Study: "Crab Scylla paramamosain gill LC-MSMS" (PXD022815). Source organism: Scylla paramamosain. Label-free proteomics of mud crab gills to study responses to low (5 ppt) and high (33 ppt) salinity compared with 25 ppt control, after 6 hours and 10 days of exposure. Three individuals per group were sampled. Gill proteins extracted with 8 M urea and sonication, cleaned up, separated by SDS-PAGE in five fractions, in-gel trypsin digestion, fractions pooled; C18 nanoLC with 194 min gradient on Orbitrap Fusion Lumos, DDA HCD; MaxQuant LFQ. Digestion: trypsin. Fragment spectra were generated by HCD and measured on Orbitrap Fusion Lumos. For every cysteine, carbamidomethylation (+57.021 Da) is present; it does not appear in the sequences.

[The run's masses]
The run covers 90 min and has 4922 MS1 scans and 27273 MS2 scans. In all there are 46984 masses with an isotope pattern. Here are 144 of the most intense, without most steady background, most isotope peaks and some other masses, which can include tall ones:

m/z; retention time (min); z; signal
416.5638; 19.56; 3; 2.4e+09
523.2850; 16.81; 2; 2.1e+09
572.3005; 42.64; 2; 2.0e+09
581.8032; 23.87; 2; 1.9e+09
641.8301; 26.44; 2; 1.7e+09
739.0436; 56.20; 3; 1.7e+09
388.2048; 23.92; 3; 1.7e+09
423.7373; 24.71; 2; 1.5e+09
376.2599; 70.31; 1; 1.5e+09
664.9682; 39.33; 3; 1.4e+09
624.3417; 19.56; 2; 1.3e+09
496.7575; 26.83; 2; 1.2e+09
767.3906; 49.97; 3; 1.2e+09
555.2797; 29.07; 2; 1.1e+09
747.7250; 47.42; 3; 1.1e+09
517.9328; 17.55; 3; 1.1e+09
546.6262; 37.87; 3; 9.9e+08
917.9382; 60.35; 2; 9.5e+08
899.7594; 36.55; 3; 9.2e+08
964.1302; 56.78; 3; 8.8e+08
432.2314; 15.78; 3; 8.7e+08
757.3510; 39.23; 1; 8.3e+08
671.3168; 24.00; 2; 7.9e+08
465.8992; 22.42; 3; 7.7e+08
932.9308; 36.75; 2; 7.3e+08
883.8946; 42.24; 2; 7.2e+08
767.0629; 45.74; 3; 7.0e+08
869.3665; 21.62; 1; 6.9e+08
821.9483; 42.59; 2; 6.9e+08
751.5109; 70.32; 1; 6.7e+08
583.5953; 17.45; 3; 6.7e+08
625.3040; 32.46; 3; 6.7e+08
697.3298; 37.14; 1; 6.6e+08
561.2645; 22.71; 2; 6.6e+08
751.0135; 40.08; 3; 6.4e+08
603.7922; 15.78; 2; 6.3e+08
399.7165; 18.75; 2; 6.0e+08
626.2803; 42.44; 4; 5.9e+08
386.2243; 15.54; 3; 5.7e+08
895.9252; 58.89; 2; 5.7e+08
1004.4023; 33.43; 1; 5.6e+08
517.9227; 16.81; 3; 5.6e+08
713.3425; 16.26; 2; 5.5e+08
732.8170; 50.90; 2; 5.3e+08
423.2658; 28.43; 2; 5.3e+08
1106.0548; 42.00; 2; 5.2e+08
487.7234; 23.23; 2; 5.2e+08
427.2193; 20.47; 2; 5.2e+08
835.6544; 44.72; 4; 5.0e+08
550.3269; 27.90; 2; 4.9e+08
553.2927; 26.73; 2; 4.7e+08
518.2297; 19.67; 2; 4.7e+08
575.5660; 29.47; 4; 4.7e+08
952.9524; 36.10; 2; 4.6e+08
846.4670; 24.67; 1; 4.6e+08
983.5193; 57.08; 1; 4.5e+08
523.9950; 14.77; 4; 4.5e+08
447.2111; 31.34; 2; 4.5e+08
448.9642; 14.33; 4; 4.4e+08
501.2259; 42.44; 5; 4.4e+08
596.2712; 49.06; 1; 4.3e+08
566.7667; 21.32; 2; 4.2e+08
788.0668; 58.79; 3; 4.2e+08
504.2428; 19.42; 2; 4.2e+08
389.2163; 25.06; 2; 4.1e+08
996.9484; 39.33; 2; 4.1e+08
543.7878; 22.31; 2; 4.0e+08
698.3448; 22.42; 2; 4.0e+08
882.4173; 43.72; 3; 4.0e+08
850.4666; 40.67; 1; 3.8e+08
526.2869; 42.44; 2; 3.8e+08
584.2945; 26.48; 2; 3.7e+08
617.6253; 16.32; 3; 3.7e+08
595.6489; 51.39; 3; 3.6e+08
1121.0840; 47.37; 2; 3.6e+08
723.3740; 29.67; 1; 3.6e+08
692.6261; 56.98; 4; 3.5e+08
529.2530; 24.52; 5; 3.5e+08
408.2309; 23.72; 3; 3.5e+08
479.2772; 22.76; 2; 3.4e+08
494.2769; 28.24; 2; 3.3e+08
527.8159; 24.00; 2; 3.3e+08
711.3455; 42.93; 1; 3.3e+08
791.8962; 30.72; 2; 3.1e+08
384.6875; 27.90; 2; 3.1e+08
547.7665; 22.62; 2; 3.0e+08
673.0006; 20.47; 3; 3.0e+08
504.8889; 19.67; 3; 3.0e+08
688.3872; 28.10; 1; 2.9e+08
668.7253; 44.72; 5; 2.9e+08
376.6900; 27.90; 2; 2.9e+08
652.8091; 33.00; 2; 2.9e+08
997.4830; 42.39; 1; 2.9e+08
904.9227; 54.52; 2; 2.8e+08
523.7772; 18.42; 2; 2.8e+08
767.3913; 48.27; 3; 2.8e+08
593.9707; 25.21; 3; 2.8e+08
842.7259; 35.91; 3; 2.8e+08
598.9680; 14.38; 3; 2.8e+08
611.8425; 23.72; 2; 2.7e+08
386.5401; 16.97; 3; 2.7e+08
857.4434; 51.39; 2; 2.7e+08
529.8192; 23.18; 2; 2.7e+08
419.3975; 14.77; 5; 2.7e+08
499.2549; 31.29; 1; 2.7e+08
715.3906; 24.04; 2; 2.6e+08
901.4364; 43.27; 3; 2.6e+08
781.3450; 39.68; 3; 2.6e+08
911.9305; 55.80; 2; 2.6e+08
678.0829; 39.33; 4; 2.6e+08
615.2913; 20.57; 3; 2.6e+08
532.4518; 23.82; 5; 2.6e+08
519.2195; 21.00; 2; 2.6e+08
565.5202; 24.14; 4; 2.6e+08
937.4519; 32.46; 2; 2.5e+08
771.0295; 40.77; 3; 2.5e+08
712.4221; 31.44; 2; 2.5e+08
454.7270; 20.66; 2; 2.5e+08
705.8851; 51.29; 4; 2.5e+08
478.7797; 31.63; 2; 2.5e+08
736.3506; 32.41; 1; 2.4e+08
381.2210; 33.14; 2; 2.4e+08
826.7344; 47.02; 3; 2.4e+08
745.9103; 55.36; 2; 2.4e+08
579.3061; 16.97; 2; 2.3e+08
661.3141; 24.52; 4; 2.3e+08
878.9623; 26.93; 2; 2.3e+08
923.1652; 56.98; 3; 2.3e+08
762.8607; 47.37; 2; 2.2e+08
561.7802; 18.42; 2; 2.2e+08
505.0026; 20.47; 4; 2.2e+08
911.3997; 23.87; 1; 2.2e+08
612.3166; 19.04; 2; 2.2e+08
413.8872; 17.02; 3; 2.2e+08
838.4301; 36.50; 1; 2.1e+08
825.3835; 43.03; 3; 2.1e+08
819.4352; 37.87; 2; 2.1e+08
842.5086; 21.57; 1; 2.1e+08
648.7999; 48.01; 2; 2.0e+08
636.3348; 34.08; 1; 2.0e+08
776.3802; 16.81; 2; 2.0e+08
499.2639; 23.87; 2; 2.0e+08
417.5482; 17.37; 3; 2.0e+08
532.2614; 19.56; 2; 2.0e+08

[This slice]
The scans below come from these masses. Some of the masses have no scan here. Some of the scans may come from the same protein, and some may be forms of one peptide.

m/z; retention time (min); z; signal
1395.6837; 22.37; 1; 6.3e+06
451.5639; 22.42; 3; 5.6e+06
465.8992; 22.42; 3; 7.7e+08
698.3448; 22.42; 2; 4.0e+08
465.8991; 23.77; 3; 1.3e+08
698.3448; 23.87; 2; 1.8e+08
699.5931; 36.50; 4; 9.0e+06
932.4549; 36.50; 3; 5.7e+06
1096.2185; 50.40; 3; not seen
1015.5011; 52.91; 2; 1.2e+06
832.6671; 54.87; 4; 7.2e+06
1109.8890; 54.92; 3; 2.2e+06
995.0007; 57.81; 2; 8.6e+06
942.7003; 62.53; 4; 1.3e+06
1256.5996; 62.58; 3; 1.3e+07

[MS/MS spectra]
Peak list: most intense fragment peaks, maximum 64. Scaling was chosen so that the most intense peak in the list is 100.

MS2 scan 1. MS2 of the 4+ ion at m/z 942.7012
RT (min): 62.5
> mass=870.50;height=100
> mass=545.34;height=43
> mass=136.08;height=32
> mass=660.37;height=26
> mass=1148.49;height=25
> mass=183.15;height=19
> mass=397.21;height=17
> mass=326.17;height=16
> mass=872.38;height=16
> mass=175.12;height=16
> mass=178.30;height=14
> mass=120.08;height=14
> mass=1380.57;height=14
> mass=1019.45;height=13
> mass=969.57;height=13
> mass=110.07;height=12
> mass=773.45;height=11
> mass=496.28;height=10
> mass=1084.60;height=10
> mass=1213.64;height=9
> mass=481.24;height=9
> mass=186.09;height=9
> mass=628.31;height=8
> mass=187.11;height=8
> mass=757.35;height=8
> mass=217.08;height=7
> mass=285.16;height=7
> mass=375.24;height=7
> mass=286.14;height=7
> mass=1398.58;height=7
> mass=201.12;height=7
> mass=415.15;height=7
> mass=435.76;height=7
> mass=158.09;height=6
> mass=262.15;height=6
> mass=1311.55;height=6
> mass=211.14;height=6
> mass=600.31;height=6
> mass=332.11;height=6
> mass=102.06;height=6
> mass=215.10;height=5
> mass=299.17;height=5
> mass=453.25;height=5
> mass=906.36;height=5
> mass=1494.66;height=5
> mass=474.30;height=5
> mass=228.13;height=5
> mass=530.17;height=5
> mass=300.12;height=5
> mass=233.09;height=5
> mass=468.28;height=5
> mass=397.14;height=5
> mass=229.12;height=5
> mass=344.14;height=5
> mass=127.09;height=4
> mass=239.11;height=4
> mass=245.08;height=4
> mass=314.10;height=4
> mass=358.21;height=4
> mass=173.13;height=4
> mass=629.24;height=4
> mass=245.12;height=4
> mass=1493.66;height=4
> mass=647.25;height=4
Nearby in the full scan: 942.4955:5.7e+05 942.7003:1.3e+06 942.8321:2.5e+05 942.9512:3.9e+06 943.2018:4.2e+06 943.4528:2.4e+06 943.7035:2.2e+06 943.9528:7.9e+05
Hits:
* LETHFEDFEYSLINAVDDTTDVEDVPIDAVISR | very high, 99%
From: Tyrosinase copper-binding domain-containing protein (O3P69_015363, A0AAW0T582)
Marked peaks:
175.12  y1
262.15  y2
375.24  y3
474.30  y4
545.34  y5
660.37  y6
773.45  y7
870.50  y8
435.76  y8++
969.57  y9
1084.60  y10
1213.64  y11
481.24  b4
628.31  b5
757.35  b6
872.38  b7
1019.45  b8
1148.49  b9
1311.55  b10
1398.58  b11
158.09  y1-NH3
245.12  y2-NH3
358.21  y3-NH3
326.17  b3-H2O
1380.57  b11-H2O
1493.66  b12-H2O
453.25  a4
600.31  a5
173.13  SL-CO internal
183.15  PI-CO internal
186.09  NA internal
187.11  VD-CO internal
201.12  SL internal
211.14  PI internal
215.10  VD internal
217.08  DT internal
228.13  IN internal
229.12  VE internal
239.11  TH internal
245.08  ED internal
285.16  NAV internal
286.14  AVD internal
299.17  INA internal
314.10  DDT-H2O internal
332.11  DDT internal
344.14  DVE internal
397.21  PIDA internal
496.28  PIDAV internal
102.06  Imm-E
110.07  Imm-H
120.08  Imm-F
136.08  Imm-Y
1494.66  b12-H2O isotope

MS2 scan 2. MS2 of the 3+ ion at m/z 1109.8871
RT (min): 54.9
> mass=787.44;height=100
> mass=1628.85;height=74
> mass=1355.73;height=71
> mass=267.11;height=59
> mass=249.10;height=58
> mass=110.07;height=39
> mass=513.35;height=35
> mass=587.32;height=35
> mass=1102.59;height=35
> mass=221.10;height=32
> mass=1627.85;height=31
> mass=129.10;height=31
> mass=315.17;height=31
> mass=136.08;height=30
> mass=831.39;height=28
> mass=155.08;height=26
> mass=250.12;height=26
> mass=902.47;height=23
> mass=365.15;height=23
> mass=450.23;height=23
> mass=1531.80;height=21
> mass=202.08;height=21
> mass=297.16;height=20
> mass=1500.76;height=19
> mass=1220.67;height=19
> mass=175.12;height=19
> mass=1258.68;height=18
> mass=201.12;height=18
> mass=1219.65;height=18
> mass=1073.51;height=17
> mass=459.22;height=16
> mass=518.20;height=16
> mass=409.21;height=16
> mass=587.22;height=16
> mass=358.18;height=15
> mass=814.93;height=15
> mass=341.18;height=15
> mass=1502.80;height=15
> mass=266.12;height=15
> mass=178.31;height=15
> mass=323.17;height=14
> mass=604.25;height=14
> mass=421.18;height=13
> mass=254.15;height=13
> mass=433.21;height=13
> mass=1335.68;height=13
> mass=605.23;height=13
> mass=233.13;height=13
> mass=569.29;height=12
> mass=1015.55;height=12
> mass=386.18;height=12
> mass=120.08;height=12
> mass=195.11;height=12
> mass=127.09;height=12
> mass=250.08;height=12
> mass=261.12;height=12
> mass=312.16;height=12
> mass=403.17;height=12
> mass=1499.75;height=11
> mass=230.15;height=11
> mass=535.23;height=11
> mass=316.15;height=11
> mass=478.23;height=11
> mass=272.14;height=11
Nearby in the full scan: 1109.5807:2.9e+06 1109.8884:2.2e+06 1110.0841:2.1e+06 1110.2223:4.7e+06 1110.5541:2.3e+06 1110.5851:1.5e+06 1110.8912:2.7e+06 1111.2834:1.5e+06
Hits:
* EHKDSLPPYTK(+43.01)EDLEFPGVSIDSIALNNR | very low, 20%
* EHK(+43.01)DSLPPYTKEDLEFPGVSIDSIALNNR | very low, 20%
From: Tyrosinase copper-binding domain-containing protein (O3P69_015363, A0AAW0T582), if the peptide is right
Marked peaks (best match):
175.12  y1
587.32  y5
787.44  y7
902.47  y8
1015.55  y9
1102.59  y10
1258.68  y12
1355.73  y13
1502.80  y14
267.11  b2
272.14  y2-NH3
386.18  y3-NH3
249.10  b2-H2O
254.15  PGV internal
316.15  DSL internal
341.18  PGVS internal
358.18  PPY internal
459.22  PPYT internal
569.29  PGVSID internal
110.07  Imm-H
120.08  Imm-F
136.08  Imm-Y

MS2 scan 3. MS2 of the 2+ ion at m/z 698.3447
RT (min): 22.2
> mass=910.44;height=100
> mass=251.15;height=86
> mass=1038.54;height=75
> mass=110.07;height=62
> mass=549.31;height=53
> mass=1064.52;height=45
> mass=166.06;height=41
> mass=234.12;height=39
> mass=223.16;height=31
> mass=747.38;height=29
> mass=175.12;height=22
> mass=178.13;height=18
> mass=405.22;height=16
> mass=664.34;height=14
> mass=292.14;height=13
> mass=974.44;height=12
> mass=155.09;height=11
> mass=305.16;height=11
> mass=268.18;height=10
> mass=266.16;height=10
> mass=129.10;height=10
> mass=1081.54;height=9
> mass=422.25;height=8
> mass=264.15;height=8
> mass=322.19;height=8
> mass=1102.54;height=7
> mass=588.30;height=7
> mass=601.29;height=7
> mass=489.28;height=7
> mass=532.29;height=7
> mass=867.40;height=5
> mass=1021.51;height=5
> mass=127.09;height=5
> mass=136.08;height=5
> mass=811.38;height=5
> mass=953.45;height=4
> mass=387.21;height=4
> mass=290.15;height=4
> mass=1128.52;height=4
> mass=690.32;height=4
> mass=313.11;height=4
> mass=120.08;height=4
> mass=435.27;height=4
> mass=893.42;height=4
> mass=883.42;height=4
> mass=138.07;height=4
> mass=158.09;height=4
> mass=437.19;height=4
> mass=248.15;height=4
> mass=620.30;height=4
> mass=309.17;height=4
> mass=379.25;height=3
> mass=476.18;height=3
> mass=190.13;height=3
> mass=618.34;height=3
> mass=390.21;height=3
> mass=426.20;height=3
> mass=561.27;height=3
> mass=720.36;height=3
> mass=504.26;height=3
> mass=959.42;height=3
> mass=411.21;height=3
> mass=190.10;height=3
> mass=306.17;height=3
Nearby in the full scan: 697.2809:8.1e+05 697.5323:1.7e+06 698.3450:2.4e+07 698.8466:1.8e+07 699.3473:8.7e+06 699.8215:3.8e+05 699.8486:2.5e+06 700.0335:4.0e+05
Hits:
* LHK(+43.01)YM(+15.99)DNIFR | high, 90%
From: Tyrosinase copper-binding domain-containing protein (O3P69_015363, A0AAW0T582)
Marked peaks:
175.12  y1
322.19  y2
435.27  y3
549.31  y4
664.34  y5
811.38  y6
974.44  y7
251.15  b2
422.25  b3
158.09  y1-NH3
305.16  y2-NH3
532.29  y4-NH3
747.38  y6-CH4SO
910.44  y7-CH4SO
1081.54  y8-CH4SO
1128.52  y8-NH3
405.22  b3-NH3
223.16  a2
110.07  Imm-H
120.08  Imm-F
136.08  Imm-Y

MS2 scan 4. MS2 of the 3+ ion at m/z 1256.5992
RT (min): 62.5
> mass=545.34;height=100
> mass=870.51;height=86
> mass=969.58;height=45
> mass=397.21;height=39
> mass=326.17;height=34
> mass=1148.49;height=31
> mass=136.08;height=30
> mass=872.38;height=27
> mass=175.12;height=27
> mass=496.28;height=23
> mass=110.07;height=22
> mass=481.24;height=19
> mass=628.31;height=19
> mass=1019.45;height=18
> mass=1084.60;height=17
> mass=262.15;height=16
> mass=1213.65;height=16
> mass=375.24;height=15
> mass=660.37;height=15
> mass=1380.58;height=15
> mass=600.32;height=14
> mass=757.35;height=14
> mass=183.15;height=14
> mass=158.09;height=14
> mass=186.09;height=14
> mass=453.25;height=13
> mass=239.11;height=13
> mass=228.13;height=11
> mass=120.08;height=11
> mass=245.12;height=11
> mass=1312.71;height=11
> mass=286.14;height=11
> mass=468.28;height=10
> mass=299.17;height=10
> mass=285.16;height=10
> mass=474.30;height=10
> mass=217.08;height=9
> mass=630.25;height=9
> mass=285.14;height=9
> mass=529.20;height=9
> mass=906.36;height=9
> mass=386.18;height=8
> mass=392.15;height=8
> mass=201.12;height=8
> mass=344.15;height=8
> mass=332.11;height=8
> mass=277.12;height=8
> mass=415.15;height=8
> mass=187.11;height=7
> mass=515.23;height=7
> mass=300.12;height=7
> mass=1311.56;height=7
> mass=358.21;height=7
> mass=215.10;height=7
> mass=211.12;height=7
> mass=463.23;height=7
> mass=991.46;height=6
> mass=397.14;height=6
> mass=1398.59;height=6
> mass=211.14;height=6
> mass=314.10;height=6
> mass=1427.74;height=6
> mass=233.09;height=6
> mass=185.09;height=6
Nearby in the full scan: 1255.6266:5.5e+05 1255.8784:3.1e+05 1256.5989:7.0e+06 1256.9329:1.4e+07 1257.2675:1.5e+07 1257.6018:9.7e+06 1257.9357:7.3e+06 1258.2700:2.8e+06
The same neutral mass as scan 1, at another charge and at about the same time. Recurring here: that scan's y3, y4, y5, y6, y8, y9, y10 and y11.
Hits:
* LETHFEDFEYSLINAVDDTTDVEDVPIDAVISR | very high, 99%
From: Tyrosinase copper-binding domain-containing protein (O3P69_015363, A0AAW0T582)
Marked peaks:
175.12  y1
262.15  y2
375.24  y3
474.30  y4
545.34  y5
660.37  y6
870.51  y8
969.58  y9
1084.60  y10
1213.65  y11
1312.71  y12
1427.74  y13
481.24  b4
628.31  b5
757.35  b6
872.38  b7
1019.45  b8
1148.49  b9
1311.56  b10
1398.59  b11
158.09  y1-NH3
245.12  y2-NH3
358.21  y3-NH3
326.17  b3-H2O
463.23  b4-H2O
1380.58  b11-H2O
453.25  a4
600.32  a5
991.46  a8
183.15  PI-CO internal
186.09  NA internal
187.11  VD-CO internal
201.12  SL internal
211.12  TH-CO internal
211.14  PI internal
215.10  VD internal
217.08  DT internal
228.13  IN internal
239.11  TH internal
277.12  FE internal
285.14  HF internal
285.16  NAV internal
286.14  AVD internal
299.17  INA internal
314.10  DDT-H2O internal
332.11  DDT internal
344.15  DVE internal
386.18  THF internal
392.15  FED internal
397.21  PIDA internal
496.28  PIDAV internal
515.23  ETHF internal
529.20  HFED internal
110.07  Imm-H
120.08  Imm-F
136.08  Imm-Y

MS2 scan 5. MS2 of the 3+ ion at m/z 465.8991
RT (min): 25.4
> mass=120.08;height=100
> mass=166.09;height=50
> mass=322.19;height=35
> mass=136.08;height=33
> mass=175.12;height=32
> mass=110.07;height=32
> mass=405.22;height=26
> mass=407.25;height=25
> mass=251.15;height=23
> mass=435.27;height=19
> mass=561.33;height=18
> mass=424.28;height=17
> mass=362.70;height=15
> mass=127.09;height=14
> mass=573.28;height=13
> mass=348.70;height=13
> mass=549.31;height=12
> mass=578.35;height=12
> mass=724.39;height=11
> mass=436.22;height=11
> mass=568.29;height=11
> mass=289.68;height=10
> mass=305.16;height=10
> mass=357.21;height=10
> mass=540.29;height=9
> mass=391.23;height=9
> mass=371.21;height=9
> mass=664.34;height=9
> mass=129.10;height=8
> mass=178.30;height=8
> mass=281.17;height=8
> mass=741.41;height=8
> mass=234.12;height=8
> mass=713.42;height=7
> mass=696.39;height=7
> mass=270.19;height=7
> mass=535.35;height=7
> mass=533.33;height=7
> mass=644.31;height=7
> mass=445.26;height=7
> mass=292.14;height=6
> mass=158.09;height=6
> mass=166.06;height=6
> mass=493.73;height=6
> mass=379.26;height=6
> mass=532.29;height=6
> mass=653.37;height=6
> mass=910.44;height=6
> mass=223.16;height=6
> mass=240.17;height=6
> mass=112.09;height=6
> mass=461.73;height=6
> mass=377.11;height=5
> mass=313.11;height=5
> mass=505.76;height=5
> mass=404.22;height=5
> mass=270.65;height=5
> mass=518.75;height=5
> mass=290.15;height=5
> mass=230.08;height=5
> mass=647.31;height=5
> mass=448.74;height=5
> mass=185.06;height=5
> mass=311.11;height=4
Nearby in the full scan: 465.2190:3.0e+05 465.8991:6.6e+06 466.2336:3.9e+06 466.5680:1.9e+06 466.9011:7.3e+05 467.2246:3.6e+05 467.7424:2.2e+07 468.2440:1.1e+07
The same neutral mass as scan 3, in a different charge state, but 3 min later. The peaks in common include scan 3's b2, y1, y2, y3, y4 and y5.
Hits:
* LHK(+43.01)YM(+15.99)DNIFR | high, 90%
From: Tyrosinase copper-binding domain-containing protein (O3P69_015363, A0AAW0T582)
Marked peaks:
175.12  y1
322.19  y2
435.27  y3
549.31  y4
664.34  y5
573.28  y8++
251.15  b2
158.09  y1-NH3
305.16  y2-NH3
532.29  y4-NH3
647.31  y5-NH3
910.44  y7-CH4SO
405.22  b3-NH3
568.29  b4-NH3
223.16  a2
230.08  DN internal
311.11  YM(+15.99) internal
377.11  M(+15.99)DN internal
110.07  Imm-H
112.09  Imm-R-NH3
120.08  Imm-F
136.08  Imm-Y

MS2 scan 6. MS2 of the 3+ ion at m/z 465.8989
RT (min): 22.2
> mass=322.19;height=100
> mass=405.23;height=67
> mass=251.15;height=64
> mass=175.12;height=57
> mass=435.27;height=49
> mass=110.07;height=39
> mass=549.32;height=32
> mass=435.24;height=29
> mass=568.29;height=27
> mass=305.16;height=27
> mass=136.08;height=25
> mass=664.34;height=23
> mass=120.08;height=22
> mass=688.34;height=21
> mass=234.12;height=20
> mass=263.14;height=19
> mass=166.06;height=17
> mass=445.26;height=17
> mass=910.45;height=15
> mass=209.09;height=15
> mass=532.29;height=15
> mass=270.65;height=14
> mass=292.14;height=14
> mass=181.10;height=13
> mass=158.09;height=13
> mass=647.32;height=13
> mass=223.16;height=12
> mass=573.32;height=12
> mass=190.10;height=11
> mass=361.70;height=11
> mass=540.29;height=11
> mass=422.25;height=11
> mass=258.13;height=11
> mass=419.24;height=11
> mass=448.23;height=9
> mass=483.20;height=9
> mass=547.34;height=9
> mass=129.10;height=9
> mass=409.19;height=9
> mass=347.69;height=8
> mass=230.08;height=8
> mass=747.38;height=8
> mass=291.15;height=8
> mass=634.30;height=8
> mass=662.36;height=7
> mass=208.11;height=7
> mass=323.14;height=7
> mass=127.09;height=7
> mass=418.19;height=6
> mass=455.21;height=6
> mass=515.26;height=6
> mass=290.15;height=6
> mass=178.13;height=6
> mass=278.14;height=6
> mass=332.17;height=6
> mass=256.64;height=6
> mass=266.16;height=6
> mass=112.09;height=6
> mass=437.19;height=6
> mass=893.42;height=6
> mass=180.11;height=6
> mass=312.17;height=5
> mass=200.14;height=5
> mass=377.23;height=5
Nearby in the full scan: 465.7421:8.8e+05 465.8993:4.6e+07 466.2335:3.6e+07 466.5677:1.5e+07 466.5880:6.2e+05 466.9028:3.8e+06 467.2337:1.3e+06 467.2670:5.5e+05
The same neutral mass as scan 3, at another charge and at about the same time. Recurring here: scan 3's b2, b3, y1, y2, y3, y4 and y5.
Hits:
* LHK(+43.01)YM(+15.99)DNIFR | high, 90%
From: Tyrosinase copper-binding domain-containing protein (O3P69_015363, A0AAW0T582)
Marked peaks:
175.12  y1
322.19  y2
435.27  y3
549.32  y4
664.34  y5
251.15  b2
422.25  b3
158.09  y1-NH3
305.16  y2-NH3
532.29  y4-NH3
647.32  y5-NH3
747.38  y6-CH4SO
910.45  y7-CH4SO
405.23  b3-NH3
568.29  b4-NH3
223.16  a2
230.08  DN internal
110.07  Imm-H
112.09  Imm-R-NH3
120.08  Imm-F
136.08  Imm-Y

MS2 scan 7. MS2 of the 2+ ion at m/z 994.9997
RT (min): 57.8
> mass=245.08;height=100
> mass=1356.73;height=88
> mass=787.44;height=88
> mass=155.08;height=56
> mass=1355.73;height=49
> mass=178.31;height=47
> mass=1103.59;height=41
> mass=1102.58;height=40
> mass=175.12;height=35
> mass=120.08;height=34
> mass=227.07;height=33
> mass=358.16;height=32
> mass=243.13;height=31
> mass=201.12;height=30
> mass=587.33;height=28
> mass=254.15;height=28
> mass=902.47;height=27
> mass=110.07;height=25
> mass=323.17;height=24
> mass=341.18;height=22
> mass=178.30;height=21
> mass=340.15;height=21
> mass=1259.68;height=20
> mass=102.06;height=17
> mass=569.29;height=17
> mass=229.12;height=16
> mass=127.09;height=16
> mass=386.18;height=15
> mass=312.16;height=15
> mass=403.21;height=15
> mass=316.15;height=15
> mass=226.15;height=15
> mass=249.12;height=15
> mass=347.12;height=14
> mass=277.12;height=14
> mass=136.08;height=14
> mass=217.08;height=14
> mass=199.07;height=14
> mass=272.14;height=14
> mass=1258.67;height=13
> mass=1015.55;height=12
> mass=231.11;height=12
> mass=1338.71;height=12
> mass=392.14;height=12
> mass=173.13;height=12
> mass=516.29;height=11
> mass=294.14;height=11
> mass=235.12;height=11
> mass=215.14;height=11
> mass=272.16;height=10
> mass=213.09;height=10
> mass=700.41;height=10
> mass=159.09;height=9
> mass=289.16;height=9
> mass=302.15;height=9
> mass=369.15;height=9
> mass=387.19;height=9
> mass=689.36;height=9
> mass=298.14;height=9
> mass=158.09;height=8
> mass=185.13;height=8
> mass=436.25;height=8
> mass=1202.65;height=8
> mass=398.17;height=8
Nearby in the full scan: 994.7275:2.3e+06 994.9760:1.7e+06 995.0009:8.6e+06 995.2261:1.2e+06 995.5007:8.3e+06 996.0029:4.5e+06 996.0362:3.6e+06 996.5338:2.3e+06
Hits:
* EDLEFPGVSIDSIALNNR | very high, 99%
From: Tyrosinase copper-binding domain-containing protein (O3P69_015363, A0AAW0T582)
Marked peaks:
175.12  y1
289.16  y2
403.21  y3
516.29  y4
587.33  y5
700.41  y6
787.44  y7
902.47  y8
1015.55  y9
1102.58  y10
1258.67  y12
1355.73  y13
245.08  b2
358.16  b3
158.09  y1-NH3
272.14  y2-NH3
386.18  y3-NH3
227.07  b2-H2O
340.15  b3-H2O
102.06  a1
217.08  a2
127.09  PG-CO internal
155.08  PG internal
173.13  SI-CO internal
185.13  IA internal
201.12  SI internal
215.14  LE-CO internal
229.12  DL internal
243.13  LE internal
249.12  EF-CO internal
254.15  PGV internal
272.16  SIA internal
277.12  EF internal
298.14  SID-H2O internal
302.15  FPG internal
316.15  SID internal
341.18  PGVS internal
387.19  DSIA internal
569.29  PGVSID internal
120.08  Imm-F
1103.59  y10 isotope
1259.68  y12 isotope

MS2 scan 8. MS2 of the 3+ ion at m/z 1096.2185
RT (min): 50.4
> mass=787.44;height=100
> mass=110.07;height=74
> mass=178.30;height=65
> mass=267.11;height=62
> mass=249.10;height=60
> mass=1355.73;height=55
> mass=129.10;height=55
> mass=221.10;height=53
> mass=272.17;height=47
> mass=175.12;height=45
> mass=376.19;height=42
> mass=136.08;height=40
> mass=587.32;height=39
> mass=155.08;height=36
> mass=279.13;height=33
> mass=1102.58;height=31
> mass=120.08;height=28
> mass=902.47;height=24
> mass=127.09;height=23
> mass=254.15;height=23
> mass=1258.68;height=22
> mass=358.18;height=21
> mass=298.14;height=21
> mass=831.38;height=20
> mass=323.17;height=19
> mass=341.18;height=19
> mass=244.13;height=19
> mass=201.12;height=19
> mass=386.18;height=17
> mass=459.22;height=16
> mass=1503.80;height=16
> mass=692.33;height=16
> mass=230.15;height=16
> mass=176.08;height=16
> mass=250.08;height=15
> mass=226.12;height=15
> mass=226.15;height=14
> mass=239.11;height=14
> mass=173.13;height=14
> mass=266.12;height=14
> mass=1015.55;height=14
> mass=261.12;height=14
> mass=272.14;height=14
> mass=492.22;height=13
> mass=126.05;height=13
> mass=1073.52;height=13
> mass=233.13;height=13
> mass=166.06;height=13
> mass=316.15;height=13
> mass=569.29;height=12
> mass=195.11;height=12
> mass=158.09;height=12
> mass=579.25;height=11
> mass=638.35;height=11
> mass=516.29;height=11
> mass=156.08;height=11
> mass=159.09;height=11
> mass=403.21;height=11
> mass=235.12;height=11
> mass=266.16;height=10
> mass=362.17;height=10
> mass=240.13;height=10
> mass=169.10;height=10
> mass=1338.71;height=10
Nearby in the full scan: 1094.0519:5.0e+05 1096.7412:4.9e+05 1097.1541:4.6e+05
Hits:
* EHKDSLPPYTKEDLEFPGVSIDSIALNNR as its M+2 isotope | high, 90%
From: Tyrosinase copper-binding domain-containing protein (O3P69_015363, A0AAW0T582)
Marked peaks:
175.12  y1
403.21  y3
516.29  y4
587.32  y5
787.44  y7
902.47  y8
1015.55  y9
1102.58  y10
1258.68  y12
1355.73  y13
267.11  b2
158.09  y1-NH3
272.14  y2-NH3
386.18  y3-NH3
1338.71  y13-NH3
249.10  b2-H2O
492.22  b4-H2O
579.25  b5-H2O
692.33  b6-H2O
239.11  a2
127.09  PG-CO internal
155.08  PG internal
173.13  SL-CO internal
195.11  PP internal
201.12  SL internal
230.15  TK internal
233.13  PY-CO internal
244.13  KD internal
254.15  PGV internal
261.12  PY internal
266.16  HK internal
298.14  DSL-H2O internal
316.15  DSL internal
341.18  PGVS internal
358.18  PPY internal
362.17  PYT internal
459.22  PPYT internal
569.29  PGVSID internal
110.07  Imm-H
120.08  Imm-F
136.08  Imm-Y

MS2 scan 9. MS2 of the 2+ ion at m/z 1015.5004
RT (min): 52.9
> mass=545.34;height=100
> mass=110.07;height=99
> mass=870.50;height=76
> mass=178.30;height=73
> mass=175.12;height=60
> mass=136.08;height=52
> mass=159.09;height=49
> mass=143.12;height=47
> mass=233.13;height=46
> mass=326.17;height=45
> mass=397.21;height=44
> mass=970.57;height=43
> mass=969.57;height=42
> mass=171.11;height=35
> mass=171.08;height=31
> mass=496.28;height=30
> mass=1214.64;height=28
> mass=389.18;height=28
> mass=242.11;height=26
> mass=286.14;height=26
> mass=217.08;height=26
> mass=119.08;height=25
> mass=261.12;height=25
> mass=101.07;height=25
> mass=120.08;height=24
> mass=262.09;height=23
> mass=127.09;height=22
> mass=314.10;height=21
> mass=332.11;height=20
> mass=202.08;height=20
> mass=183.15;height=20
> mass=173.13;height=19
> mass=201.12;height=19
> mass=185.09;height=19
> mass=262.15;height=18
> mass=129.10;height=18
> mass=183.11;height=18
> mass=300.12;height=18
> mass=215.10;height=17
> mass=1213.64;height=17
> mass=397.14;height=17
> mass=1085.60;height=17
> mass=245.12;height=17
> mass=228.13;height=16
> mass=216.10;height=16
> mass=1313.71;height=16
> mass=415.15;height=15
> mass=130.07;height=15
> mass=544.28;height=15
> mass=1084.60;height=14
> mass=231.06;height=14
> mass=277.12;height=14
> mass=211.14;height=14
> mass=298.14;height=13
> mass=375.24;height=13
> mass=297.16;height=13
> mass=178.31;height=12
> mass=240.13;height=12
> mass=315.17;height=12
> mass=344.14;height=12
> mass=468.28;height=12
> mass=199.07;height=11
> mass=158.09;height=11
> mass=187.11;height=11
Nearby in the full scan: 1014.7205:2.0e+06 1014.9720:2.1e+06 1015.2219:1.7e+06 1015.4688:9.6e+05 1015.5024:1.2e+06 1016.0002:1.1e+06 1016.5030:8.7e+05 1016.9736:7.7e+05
Compared with scan 1, the neutral mass is about 1737.79 Da lighter. Recurring here: scan 1's y1, y2, y3, y5, y8, y9, y10 and y11.
Hits:
* AVDDTTDVEDVPIDAVISR | very high, 99%
From: Tyrosinase copper-binding domain-containing protein (O3P69_015363, A0AAW0T582)
Marked peaks:
175.12  y1
262.15  y2
375.24  y3
545.34  y5
870.50  y8
969.57  y9
1084.60  y10
1213.64  y11
171.11  b2
286.14  b3
158.09  y1-NH3
245.12  y2-NH3
143.12  a2
314.10  DDT-H2O internal
326.17  PID internal
332.11  DDT internal
344.14  DVE internal
397.21  PIDA internal
496.28  PIDAV internal
970.57  y9 isotope
1085.60  y10 isotope

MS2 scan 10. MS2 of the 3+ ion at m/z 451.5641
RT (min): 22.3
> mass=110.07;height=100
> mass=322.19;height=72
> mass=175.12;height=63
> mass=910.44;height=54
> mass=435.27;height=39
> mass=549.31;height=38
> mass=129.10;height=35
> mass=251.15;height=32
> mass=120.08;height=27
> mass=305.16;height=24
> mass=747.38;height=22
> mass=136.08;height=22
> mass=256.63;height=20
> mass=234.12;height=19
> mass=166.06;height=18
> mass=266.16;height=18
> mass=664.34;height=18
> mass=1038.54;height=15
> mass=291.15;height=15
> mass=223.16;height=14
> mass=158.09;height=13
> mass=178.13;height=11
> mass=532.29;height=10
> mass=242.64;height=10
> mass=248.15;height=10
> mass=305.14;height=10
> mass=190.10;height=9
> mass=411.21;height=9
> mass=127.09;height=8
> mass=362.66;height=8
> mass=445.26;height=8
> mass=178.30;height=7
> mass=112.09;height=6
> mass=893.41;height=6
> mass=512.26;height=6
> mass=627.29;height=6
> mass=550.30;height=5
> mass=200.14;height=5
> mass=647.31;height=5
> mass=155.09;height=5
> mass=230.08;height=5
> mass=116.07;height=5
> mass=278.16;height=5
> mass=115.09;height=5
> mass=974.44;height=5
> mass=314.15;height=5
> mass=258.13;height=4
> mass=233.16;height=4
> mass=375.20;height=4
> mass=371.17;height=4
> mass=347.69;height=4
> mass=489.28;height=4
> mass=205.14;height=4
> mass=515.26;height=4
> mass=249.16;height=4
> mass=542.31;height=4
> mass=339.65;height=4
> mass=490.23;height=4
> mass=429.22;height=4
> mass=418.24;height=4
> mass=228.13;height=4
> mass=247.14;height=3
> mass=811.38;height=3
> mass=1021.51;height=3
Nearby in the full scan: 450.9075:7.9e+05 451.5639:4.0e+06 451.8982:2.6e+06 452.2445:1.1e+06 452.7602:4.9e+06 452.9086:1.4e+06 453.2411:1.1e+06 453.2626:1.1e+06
Against scan 3, this peptide measures about 43.00 Da lighter. Recurring here: that scan's b2, y1, y2, y3, y4, y5, y6 and y7.
Hits:
* LHKYM(+15.99)DNIFR | very high, 99%
From: Tyrosinase copper-binding domain-containing protein (O3P69_015363, A0AAW0T582)
Marked peaks:
175.12  y1
322.19  y2
435.27  y3
549.31  y4
664.34  y5
811.38  y6
974.44  y7
251.15  b2
542.31  b4
158.09  y1-NH3
305.16  y2-NH3
418.24  y3-NH3
532.29  y4-NH3
647.31  y5-NH3
747.38  y6-CH4SO
910.44  y7-CH4SO
1038.54  y8-CH4SO
223.16  a2
200.14  NI-CO internal
228.13  NI internal
230.08  DN internal
266.16  HK internal
375.20  NIF internal
429.22  HKY internal
490.23  DNIF internal
110.07  Imm-H
112.09  Imm-R-NH3
120.08  Imm-F
136.08  Imm-Y

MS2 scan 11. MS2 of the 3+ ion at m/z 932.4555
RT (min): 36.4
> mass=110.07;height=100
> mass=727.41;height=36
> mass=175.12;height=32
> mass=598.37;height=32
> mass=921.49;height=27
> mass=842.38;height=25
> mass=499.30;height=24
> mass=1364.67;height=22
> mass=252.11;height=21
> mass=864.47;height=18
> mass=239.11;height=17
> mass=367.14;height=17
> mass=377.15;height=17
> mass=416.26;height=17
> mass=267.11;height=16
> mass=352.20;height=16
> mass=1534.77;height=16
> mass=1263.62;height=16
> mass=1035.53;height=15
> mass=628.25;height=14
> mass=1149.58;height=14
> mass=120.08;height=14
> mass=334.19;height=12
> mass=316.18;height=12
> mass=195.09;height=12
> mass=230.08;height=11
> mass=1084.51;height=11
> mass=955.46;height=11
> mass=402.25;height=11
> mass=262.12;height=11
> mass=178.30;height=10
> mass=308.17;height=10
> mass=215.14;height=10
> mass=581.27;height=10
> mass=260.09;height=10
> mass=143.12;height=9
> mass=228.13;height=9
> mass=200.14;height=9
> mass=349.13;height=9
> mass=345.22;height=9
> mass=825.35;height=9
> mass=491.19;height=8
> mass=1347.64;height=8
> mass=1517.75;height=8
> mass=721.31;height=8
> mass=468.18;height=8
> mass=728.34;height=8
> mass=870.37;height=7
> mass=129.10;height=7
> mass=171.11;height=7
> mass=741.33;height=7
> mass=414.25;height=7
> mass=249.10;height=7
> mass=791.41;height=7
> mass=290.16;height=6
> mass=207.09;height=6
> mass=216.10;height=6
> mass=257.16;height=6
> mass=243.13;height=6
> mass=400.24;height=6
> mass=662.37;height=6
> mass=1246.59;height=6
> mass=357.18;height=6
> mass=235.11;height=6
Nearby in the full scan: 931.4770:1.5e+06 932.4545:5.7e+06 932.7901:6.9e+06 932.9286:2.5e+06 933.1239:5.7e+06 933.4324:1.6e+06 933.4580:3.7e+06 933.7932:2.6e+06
Hits:
* LTHNDFNIEIGITNNNGHEVM(+15.99)AAVR | very high, 99%
From: Tyrosinase copper-binding domain-containing protein (O3P69_015363, A0AAW0T582)
Marked peaks:
175.12  y1
345.22  y3
416.26  y4
662.37  y6
791.41  y7
215.14  b2
352.20  b3
581.27  b5
728.34  b6
842.38  b7
955.46  b8
1084.51  b9
257.16  y2-NH3
499.30  y5-CH4SO
598.37  y6-CH4SO
727.41  y7-CH4SO
864.47  y8-CH4SO
921.49  y9-CH4SO
1035.53  y10-CH4SO
1149.58  y11-CH4SO
1263.62  y12-CH4SO
1364.67  y13-CH4SO
1534.77  y15-CH4SO
334.19  b3-H2O
825.35  b7-NH3
357.18  NIE internal
367.14  HND internal
377.15  NDF internal
468.18  THND internal
491.19  NDFN internal
110.07  Imm-H
120.08  Imm-F

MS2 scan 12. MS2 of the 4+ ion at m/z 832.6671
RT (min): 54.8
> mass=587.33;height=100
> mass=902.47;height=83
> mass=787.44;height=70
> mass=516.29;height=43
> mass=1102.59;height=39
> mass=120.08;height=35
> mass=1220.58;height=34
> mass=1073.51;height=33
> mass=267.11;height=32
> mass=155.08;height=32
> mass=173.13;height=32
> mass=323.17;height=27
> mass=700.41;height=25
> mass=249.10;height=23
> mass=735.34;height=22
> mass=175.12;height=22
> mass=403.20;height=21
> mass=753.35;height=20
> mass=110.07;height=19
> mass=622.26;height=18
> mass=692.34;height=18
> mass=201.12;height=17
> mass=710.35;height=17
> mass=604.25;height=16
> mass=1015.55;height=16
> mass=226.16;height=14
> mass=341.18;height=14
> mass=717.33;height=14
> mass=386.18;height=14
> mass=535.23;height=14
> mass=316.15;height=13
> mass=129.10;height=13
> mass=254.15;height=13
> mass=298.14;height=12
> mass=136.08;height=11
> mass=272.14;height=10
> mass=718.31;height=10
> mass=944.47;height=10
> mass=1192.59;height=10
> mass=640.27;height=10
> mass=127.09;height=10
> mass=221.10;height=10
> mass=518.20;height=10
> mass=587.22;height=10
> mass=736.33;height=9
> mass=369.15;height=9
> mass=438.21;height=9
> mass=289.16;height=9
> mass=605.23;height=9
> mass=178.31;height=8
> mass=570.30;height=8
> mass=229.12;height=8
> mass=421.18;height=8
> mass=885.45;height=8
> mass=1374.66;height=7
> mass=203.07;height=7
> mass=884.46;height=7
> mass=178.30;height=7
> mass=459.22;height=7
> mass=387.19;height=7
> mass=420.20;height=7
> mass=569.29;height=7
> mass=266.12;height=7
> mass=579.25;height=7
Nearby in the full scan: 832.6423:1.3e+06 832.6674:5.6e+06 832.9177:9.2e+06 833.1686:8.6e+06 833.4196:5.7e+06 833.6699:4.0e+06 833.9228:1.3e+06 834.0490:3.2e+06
Relative to scan 7, this peptide measures about 1338.65 Da heavier. The peaks in common include scan 7's y3, y4, y5, y6, y7, y8, y9 and y10.
Hits:
* EHK(+43.01)DSLPPYTKEDLEFPGVSIDSIALNNR | high, 90%
From: Tyrosinase copper-binding domain-containing protein (O3P69_015363, A0AAW0T582)
Marked peaks:
175.12  y1
289.16  y2
403.20  y3
516.29  y4
587.33  y5
700.41  y6
787.44  y7
902.47  y8
1015.55  y9
1102.59  y10
267.11  b2
438.21  b3
640.27  b5
753.35  b6
272.14  y2-NH3
386.18  y3-NH3
570.30  y5-NH3
884.46  y8-H2O
885.45  y8-NH3
249.10  b2-H2O
420.20  b3-H2O
421.18  b3-NH3
535.23  b4-H2O
622.26  b5-H2O
735.34  b6-H2O
736.33  b6-NH3
127.09  PG-CO internal
155.08  PG internal
173.13  SL-CO internal
201.12  SL internal
203.07  DS internal
229.12  DL internal
254.15  PGV internal
298.14  DSL-H2O internal
316.15  DSL internal
341.18  PGVS internal
387.19  DSIA internal
459.22  PPYT internal
569.29  PGVSID internal
110.07  Imm-H
120.08  Imm-F
136.08  Imm-Y

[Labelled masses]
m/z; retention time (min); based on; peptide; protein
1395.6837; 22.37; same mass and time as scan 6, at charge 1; LHK(+43.01)YM(+15.99)DNIFR; Tyrosinase copper-binding domain-containing protein (A0AAW0T582)
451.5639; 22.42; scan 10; LHKYM(+15.99)DNIFR; Tyrosinase copper-binding domain-containing protein (A0AAW0T582)
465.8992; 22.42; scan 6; LHK(+43.01)YM(+15.99)DNIFR; Tyrosinase copper-binding domain-containing protein (A0AAW0T582)
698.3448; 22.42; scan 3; LHK(+43.01)YM(+15.99)DNIFR; Tyrosinase copper-binding domain-containing protein (A0AAW0T582)
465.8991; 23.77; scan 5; LHK(+43.01)YM(+15.99)DNIFR; Tyrosinase copper-binding domain-containing protein (A0AAW0T582)
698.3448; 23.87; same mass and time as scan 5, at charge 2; LHK(+43.01)YM(+15.99)DNIFR; Tyrosinase copper-binding domain-containing protein (A0AAW0T582)
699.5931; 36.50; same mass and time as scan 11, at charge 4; LTHNDFNIEIGITNNNGHEVM(+15.99)AAVR; Tyrosinase copper-binding domain-containing protein (A0AAW0T582)
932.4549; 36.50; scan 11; LTHNDFNIEIGITNNNGHEVM(+15.99)AAVR; Tyrosinase copper-binding domain-containing protein (A0AAW0T582)
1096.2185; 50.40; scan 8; EHKDSLPPYTKEDLEFPGVSIDSIALNNR as its M+2 isotope; Tyrosinase copper-binding domain-containing protein (A0AAW0T582)
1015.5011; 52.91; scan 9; AVDDTTDVEDVPIDAVISR; Tyrosinase copper-binding domain-containing protein (A0AAW0T582)
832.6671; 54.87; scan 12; EHK(+43.01)DSLPPYTKEDLEFPGVSIDSIALNNR; Tyrosinase copper-binding domain-containing protein (A0AAW0T582)
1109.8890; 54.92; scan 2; EHKDSLPPYTK(+43.01)EDLEFPGVSIDSIALNNR (only a guess); Tyrosinase copper-binding domain-containing protein (A0AAW0T582), if the peptide is right
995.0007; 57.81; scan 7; EDLEFPGVSIDSIALNNR; Tyrosinase copper-binding domain-containing protein (A0AAW0T582)
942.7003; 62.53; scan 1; LETHFEDFEYSLINAVDDTTDVEDVPIDAVISR; Tyrosinase copper-binding domain-containing protein (A0AAW0T582)
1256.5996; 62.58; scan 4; LETHFEDFEYSLINAVDDTTDVEDVPIDAVISR; Tyrosinase copper-binding domain-containing protein (A0AAW0T582)

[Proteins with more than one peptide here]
- Scans 1, 3, 4, 5, 6, 7, 8, 9, 10, 11 and 12: 6 peptides of Tyrosinase copper-binding domain-containing protein (O3P69_015363, A0AAW0T582). These scans cover residues 406-502 of its 676 residues. Scan 2 may belong here too.